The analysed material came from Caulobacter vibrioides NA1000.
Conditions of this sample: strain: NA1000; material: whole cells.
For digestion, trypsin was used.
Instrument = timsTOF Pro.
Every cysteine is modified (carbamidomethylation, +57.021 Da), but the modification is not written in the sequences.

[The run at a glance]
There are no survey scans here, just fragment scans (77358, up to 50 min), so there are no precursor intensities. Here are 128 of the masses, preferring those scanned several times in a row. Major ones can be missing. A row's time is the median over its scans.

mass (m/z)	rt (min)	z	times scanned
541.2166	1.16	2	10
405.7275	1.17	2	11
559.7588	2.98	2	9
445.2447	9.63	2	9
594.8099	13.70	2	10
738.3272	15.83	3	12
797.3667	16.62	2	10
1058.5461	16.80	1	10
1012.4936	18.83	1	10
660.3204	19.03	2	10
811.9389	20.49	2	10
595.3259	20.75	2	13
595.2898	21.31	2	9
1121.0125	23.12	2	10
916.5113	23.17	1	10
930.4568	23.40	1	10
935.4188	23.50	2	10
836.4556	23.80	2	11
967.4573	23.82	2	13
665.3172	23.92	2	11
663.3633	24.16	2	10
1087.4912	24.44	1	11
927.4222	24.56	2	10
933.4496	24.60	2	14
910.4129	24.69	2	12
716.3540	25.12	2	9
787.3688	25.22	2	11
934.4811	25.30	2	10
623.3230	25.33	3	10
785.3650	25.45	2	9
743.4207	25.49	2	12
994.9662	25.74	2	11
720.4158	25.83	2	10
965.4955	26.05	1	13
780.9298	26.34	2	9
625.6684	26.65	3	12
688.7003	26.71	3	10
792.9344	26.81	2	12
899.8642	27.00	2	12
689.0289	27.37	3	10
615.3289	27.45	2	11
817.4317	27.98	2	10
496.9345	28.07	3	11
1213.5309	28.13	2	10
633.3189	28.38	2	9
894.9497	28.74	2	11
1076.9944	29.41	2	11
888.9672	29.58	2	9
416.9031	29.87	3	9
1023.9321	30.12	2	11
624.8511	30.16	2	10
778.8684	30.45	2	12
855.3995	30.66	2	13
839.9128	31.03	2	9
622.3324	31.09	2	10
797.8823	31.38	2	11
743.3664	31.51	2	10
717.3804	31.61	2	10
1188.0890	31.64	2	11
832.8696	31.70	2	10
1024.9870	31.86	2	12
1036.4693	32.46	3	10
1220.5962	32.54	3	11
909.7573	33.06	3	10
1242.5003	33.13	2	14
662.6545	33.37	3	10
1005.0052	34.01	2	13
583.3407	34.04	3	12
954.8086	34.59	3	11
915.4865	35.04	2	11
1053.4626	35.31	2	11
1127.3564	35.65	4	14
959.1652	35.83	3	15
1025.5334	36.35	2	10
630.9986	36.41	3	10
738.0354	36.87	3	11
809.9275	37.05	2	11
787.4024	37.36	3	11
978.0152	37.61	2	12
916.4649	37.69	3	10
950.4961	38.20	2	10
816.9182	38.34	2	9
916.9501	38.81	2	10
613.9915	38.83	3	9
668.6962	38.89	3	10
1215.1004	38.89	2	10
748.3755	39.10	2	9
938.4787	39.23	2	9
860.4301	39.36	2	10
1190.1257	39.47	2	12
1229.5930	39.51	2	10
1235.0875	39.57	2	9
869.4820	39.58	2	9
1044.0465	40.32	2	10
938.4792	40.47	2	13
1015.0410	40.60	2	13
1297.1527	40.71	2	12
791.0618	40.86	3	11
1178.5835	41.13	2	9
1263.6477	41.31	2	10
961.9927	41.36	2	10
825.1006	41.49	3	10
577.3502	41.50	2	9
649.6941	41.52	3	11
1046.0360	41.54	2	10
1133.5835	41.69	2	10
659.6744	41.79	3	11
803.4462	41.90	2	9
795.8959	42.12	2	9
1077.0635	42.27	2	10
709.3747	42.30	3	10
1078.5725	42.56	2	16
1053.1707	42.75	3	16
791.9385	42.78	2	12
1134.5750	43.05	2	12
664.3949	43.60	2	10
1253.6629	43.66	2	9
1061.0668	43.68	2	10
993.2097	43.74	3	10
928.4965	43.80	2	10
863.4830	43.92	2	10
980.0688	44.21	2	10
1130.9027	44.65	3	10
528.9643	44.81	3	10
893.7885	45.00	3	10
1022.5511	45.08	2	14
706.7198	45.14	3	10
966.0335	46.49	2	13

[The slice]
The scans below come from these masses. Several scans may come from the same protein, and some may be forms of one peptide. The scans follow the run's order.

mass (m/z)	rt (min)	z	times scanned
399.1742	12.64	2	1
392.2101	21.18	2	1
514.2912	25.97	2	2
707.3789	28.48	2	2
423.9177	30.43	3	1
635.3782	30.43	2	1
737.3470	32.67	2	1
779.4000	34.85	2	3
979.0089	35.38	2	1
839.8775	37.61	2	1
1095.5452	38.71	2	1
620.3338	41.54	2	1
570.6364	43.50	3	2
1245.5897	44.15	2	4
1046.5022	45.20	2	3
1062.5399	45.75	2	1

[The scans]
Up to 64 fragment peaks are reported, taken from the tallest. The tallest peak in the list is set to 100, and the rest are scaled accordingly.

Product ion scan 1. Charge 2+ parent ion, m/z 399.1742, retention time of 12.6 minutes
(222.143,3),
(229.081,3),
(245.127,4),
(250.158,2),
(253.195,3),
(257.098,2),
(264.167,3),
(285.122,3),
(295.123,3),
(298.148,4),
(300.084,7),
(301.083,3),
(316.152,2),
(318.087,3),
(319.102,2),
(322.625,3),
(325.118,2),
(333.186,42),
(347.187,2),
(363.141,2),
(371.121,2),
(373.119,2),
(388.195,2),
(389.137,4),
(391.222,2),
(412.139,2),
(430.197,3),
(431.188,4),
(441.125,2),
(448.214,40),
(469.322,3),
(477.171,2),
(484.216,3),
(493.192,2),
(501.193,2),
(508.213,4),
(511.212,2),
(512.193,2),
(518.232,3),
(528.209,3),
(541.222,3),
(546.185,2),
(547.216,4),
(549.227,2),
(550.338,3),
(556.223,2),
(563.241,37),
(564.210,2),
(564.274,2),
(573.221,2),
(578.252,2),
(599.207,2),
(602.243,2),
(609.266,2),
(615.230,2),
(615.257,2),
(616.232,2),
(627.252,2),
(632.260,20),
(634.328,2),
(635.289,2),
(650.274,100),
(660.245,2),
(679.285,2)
Possible sequences:
1) FSDDASR [99%]
Annotation: y6 (650.274), y3 (333.186), y4 (448.214), y5 (563.241), y6-H2O (632.260), y2-NH3 (245.127), y4-NH3 (431.188), y4-H2O (430.197)

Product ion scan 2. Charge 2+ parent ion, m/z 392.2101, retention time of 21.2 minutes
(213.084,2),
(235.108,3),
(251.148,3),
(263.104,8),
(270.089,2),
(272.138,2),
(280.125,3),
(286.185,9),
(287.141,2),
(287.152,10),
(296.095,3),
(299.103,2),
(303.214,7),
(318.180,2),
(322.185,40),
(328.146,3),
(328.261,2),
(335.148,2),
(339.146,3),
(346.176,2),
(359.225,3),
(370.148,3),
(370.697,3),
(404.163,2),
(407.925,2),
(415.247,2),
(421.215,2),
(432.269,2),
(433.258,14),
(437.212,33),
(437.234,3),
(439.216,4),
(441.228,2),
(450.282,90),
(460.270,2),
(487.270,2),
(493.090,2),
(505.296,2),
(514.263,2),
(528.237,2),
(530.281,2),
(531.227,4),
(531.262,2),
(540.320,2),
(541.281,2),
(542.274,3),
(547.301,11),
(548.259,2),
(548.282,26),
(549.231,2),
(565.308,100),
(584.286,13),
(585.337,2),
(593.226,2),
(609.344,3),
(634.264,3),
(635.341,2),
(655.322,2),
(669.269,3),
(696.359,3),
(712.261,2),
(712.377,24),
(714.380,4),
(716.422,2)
Possible sequences: not identified

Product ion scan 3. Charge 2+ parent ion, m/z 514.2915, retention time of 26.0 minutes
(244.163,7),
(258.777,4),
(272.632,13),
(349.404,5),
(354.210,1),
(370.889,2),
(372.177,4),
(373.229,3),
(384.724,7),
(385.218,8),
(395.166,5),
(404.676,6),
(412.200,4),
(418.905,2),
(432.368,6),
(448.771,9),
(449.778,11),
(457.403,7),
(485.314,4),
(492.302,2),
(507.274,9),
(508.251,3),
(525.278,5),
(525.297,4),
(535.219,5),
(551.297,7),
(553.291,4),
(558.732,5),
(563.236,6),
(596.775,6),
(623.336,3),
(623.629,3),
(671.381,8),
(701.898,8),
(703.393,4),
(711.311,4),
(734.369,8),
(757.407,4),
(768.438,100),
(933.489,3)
Possible sequences: unknown

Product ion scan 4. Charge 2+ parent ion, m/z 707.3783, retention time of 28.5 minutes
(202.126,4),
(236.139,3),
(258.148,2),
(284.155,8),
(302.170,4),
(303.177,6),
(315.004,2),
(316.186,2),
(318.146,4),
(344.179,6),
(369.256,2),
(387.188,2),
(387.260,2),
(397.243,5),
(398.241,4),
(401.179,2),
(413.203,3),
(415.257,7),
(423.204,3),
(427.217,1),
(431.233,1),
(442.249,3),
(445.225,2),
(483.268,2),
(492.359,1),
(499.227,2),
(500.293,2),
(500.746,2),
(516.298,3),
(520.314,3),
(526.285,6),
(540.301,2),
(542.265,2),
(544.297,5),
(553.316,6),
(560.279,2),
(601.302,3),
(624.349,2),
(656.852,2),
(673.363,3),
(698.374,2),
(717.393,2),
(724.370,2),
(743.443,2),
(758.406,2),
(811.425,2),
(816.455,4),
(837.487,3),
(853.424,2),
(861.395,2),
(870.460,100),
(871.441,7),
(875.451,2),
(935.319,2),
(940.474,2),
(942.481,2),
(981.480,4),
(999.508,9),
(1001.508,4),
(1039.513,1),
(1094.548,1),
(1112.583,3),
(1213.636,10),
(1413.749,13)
Possible sequences:
1) TVTLEPGYLHQR [99%]
Annotation: y7 (870.460), parent (1413.749), y10 (1213.636), y8 (999.508), b3-H2O (284.155), b4 (415.257), b5-H2O (526.285), y4 (553.316), internal TLE (344.179), y2 (303.177), b5 (544.297), b4-H2O (397.243), internal PGY (318.146), y8-H2O (981.480), b3 (302.170), y9 (1112.583), y3-NH3 (423.204), y11++ (656.852), b7 (698.374), a4 (387.260), y7-NH3 (853.424), y7-NH3++ (427.217)

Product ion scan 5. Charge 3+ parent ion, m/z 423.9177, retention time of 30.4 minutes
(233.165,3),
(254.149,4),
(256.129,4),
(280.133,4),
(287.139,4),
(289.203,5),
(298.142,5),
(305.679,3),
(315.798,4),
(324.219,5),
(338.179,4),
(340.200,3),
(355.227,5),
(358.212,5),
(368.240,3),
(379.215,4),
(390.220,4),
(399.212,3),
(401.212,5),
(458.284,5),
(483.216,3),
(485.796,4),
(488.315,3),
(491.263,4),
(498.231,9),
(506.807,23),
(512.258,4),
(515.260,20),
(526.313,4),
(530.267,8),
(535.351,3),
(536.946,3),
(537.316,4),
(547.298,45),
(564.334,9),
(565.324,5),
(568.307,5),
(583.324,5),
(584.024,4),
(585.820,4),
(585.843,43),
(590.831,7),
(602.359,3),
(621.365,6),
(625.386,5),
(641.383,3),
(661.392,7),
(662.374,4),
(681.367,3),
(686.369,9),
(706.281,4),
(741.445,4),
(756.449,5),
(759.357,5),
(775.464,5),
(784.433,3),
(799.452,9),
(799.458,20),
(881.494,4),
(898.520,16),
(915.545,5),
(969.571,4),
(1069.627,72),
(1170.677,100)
Possible sequences:
1) VTGPVLRPFQR [99%]
Annotation: y10 (1170.677), y9 (1069.627), y4 (547.298), y10++ (585.843), y8++ (506.807), y6-NH3 (799.458), y7-NH3 (898.520), y5-NH3 (686.369), y4-NH3 (530.267), y7 (915.545), y7++ (458.284), internal GPV (254.149), internal TGP (256.129)

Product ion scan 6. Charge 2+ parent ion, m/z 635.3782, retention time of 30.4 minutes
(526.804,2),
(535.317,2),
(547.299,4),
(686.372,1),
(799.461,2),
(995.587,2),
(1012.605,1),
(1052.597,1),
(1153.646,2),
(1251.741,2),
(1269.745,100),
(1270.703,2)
Possible sequences:
1) VTGPVLRPFQR [90%]
Annotation: parent (1269.745), y4 (547.299), y9-NH3++ (526.804), y6-NH3 (799.461), y9++ (535.317), y8-NH3 (995.587), y10-NH3 (1153.646), y5-NH3 (686.372), y8 (1012.605), y9-NH3 (1052.597)

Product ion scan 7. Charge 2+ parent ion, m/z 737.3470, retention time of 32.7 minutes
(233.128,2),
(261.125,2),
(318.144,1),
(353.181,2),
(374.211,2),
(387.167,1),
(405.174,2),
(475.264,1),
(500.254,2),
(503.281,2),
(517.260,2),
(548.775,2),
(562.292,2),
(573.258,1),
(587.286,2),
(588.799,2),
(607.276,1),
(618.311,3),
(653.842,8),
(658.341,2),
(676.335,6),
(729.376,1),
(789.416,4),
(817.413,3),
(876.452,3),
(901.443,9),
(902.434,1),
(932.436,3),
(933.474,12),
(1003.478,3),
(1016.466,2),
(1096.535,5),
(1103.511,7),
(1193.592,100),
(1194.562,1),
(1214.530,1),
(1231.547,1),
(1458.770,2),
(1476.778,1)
Possible sequences:
1) AVMLELEDDEGPR [60%]
Annotation: b8 (901.443), b9 (1016.466), y5 (573.258)

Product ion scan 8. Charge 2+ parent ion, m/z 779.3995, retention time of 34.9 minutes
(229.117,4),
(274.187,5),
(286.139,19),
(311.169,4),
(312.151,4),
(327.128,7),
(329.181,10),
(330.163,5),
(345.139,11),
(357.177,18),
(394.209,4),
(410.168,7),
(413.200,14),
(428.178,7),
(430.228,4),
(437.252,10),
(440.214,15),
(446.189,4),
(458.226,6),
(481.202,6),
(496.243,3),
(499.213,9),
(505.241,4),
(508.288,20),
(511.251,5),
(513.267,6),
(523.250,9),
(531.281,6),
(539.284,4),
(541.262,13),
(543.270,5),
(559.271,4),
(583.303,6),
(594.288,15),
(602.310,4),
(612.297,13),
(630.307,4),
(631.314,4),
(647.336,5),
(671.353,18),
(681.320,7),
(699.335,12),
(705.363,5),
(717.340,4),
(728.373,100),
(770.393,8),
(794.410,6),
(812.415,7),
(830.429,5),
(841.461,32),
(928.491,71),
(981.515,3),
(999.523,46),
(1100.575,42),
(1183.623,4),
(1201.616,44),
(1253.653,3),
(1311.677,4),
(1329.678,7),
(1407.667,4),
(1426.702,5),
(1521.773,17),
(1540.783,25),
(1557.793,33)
Possible sequences:
1) LDGATTASLGYAYVR [99%]
Annotation: y6 (728.373), y8 (928.491), y9 (999.523), y11 (1201.616), y10 (1100.575), parent (1557.793), y7 (841.461), y4 (508.288), b3 (286.139), y5 (671.353), b4 (357.177), b5-H2O (440.214), b7-H2O (612.297), b6-H2O (541.262), b8-H2O (699.335), internal DGAT (345.139), y3 (437.252), a4 (329.181), parent-H2O++ (770.393), y13 (1329.678), b9-H2O (812.415), b5 (458.226), a6 (531.281), b9 (830.429), y2 (274.187), y14-H2O (1426.702), a5 (430.228), b6 (559.271), b8 (717.340), y11-H2O (1183.623), a7 (602.310), b2 (229.117), b7 (630.307), y13-H2O (1311.677), y9-H2O (981.515)

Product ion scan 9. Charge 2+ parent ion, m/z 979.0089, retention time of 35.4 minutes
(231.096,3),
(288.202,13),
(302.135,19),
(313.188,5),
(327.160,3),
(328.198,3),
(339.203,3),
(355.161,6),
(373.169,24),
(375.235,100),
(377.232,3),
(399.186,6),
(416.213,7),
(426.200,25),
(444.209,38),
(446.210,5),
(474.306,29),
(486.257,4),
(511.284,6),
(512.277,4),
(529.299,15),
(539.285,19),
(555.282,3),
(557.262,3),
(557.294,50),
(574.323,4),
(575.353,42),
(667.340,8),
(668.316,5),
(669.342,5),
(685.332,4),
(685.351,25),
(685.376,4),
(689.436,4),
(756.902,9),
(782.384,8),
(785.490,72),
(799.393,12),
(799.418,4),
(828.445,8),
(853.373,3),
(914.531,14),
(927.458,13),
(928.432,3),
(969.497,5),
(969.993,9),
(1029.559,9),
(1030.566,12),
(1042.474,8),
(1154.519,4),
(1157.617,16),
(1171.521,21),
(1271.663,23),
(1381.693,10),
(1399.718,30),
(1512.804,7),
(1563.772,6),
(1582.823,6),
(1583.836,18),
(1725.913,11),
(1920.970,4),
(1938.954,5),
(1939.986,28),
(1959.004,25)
Possible sequences: unidentified
Some peaks fit a peptide that may have been co-isolated: TEAAALQNQDEPITVSIR (2+), giving b2 (231.096), y2 (288.202), b3 (302.135), b4 (373.169), y3 (375.235), b5 (444.209), y4 (474.306), b6 (557.294), y5 (575.353), b7 (685.351), y7 (785.490), b8 (799.393), y8 (914.531), b9 (927.458), y9 (1029.559), b10 (1042.474), y10 (1157.617), b11 (1171.521), y11 (1271.663), y12 (1399.718), y13 (1512.804), y14 (1583.836), y16 (1725.913)

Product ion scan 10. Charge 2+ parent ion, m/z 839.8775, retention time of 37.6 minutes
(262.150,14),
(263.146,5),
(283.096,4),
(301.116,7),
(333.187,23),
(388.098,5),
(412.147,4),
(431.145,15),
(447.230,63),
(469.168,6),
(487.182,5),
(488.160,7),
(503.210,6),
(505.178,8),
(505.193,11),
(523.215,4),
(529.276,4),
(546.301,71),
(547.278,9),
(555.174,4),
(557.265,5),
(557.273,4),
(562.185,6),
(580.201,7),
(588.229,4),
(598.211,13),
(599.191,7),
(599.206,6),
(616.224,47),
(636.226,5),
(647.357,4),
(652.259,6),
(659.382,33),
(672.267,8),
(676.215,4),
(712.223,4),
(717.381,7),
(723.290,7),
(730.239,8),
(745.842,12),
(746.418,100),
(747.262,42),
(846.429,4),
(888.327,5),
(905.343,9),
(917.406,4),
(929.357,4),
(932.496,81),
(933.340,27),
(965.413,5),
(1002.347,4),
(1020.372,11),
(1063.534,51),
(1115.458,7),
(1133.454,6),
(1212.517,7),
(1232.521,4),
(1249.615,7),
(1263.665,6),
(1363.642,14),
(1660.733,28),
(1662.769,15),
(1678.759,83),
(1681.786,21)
Possible sequences:
1) ADEDGQMWSIVNASR [99%]
Annotation: y7 (746.418), y8 (932.496), y5 (546.301), y4 (447.230), y9 (1063.534), b6 (616.224), b7 (747.262), y6 (659.382), b8 (933.340), y3 (333.187), b4 (431.145), y12 (1363.642), y2 (262.150), b6-H2O (598.211), b9 (1020.372), a8 (905.343), b7-NH3 (730.239), b5 (488.160), b10-H2O (1115.458), b6-NH3 (599.191), internal DGQ (301.116), internal GQMW (503.210), b10 (1133.454), y5-NH3 (529.276), b11 (1232.521), a6 (588.229)

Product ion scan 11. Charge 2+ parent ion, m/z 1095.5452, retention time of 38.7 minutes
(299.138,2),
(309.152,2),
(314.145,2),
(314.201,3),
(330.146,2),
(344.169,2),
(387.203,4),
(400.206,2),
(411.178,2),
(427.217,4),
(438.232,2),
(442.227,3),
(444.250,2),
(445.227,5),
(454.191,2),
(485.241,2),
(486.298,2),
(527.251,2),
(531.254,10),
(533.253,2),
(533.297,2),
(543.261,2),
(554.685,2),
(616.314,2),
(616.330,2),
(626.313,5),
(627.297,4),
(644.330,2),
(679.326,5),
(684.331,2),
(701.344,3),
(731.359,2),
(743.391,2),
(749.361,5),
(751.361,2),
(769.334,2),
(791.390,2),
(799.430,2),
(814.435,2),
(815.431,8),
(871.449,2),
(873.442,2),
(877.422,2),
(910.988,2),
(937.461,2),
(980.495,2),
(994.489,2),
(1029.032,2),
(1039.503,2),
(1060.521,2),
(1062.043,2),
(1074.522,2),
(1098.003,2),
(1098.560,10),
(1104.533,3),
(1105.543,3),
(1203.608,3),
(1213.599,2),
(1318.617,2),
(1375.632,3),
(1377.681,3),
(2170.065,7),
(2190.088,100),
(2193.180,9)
Possible sequences: unidentified
Some peaks fit a peptide that may have been co-isolated: TTLEAQGLGDVQVQAFGSPDR (2+), giving b4 (445.227), y5 (531.254), b7 (701.344), y7 (749.361), b8 (814.435), b9 (871.449), y8 (877.422), y11 (1203.608), b12 (1213.599)

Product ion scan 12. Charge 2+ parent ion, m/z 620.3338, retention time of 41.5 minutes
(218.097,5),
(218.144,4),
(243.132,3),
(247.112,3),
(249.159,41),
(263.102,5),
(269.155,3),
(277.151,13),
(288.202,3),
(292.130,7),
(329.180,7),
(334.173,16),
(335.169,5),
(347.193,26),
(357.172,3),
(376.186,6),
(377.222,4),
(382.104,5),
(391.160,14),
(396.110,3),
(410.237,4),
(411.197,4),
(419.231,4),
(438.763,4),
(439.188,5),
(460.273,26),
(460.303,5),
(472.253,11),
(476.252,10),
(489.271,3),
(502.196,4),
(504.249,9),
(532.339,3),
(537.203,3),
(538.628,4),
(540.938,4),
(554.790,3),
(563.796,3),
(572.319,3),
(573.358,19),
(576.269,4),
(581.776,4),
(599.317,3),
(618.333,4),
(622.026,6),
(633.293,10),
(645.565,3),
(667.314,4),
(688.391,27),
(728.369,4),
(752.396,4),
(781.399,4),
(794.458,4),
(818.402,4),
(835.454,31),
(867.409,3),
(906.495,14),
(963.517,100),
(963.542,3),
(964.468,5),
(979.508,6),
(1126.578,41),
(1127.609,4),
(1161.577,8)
Possible sequences: none found

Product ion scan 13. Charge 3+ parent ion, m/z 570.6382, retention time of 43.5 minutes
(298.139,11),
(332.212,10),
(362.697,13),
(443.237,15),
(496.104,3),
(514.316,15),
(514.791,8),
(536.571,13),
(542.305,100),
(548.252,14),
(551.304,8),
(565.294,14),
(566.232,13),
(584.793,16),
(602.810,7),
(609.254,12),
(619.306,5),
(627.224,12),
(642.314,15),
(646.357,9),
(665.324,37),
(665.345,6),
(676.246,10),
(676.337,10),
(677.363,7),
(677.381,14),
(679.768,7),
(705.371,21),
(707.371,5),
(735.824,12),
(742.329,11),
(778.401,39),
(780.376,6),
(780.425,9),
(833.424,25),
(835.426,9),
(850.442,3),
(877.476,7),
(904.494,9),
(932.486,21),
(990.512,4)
Possible sequences:
1) RNTAVYQVLDFLDR [90%]
Annotation: b5 (542.305), y6 (778.401), y5 (665.324), b7 (833.424), b6 (705.371), b8 (932.486), y9++ (584.793), b4 (443.237), a8 (904.494), y7 (877.476)

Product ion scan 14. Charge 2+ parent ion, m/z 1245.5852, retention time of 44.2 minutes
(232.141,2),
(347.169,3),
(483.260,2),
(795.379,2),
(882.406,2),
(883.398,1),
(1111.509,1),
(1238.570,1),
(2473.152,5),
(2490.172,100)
Possible sequences: unassigned

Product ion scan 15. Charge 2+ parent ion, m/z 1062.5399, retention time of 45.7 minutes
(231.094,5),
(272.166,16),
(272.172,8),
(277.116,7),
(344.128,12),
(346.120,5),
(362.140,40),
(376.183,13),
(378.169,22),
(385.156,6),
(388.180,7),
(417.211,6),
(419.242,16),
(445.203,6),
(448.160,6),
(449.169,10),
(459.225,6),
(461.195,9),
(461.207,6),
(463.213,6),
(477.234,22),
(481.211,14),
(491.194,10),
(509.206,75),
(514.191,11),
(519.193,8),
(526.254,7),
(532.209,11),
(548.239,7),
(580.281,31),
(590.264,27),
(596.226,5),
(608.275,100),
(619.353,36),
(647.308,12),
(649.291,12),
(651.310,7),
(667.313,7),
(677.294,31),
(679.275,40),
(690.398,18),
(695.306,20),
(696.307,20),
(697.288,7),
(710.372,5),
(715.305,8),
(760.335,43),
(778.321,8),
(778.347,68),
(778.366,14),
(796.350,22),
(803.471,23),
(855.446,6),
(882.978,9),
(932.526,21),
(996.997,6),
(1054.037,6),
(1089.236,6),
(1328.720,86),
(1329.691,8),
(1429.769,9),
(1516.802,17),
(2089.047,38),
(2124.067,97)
Possible sequences:
1) MTEFVSTPEGLELASLFPR [99%]
Annotation: b5 (608.275), parent (2124.067), y12 (1328.720), b4 (509.206), b7-H2O (778.347), b3 (362.140), y5 (619.353), a5 (580.281), b6-H2O (677.294), b5-H2O (590.264), y7 (803.471), internal TEFV (477.234), internal TEF (378.169), b7 (796.350), y8 (932.526), b6 (695.306), y6 (690.398), y14 (1516.802), y3 (419.242), a4 (481.211), b3-H2O (344.128), b4-H2O (491.194), y13 (1429.769), y2 (272.172), internal EF (277.116), internal PEGLE (526.254), a6 (667.313), parent-NH3++ (1054.037)

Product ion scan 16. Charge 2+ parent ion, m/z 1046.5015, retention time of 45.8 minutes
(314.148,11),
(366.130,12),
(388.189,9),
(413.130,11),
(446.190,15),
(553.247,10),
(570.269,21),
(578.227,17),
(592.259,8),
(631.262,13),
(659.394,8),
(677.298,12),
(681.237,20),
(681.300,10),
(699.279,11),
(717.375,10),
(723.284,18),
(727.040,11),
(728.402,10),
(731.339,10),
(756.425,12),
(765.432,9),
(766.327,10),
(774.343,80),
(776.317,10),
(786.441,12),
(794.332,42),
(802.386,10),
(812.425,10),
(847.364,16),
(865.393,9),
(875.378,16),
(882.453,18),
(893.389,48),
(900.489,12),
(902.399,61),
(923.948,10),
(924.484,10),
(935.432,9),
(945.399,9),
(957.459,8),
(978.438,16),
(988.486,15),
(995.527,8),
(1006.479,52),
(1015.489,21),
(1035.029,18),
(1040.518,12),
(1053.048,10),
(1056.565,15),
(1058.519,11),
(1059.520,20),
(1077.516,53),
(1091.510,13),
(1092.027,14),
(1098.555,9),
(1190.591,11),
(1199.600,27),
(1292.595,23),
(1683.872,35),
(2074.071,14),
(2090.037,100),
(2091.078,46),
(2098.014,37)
Possible sequences:
1) ADEYSDLVIALQPVMNQAD [99%]
Annotation: y7 (774.343), y8 (902.399), b10 (1077.516), b9 (1006.479), b8 (893.389), b7 (794.332), y11 (1199.600), internal PVMNQ (570.269), y9 (1015.489), b6 (681.237), b10-H2O (1059.520), y5 (578.227), b8-H2O (875.378), y6 (677.298), internal YSD (366.130), b11 (1190.591), internal NQA (314.148), a7 (766.327), b7-H2O (776.317), a8 (865.393)

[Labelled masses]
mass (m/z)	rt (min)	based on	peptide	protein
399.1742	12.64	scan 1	FSDDASR	DUF2490 domain-containing protein (A0A0H3C723)
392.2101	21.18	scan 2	not assigned	-
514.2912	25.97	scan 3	not assigned	-
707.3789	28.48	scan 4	TVTLEPGYLHQR	DUF2490 domain-containing protein (A0A0H3C723)
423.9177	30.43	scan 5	VTGPVLRPFQR	YGGT family membrane protein (A0A0H3CCC2)
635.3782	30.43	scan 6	VTGPVLRPFQR	YGGT family membrane protein (A0A0H3CCC2)
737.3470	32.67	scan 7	AVMLELEDDEGPR (uncertain)	GntR-family transcriptional regulator (A0A0H3C8C4), if the peptide is right
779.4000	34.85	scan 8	LDGATTASLGYAYVR	DUF2490 domain-containing protein (A0A0H3C723)
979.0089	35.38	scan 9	not assigned	-
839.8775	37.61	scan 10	ADEDGQMWSIVNASR	DUF2490 domain-containing protein (A0A0H3C723)
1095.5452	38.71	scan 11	not assigned	-
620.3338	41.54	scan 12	not assigned	-
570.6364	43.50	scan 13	RNTAVYQVLDFLDR	YGGT family membrane protein (A0A0H3CCC2)
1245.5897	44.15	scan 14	not assigned	-
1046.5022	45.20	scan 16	ADEYSDLVIALQPVMNQAD	Uncharacterized protein (A0A0H3C6S9)
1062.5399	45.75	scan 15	MTEFVSTPEGLELASLFPR	Xre-family transcriptional regulator (A0A0H3C9Q5)

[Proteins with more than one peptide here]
- Scans 1, 4, 8 and 10: 4 peptides of DUF2490 domain-containing protein (CCNA_01347, A0A0H3C723). These scans cover residues 40-54, 70-76, 90-104 and 209-220 of its 241 residues.
- Scans 5, 6 and 13: 2 peptides of YGGT family membrane protein (CCNA_03736, A0A0H3CCC2). These scans cover residues 41-65 of its 104 residues.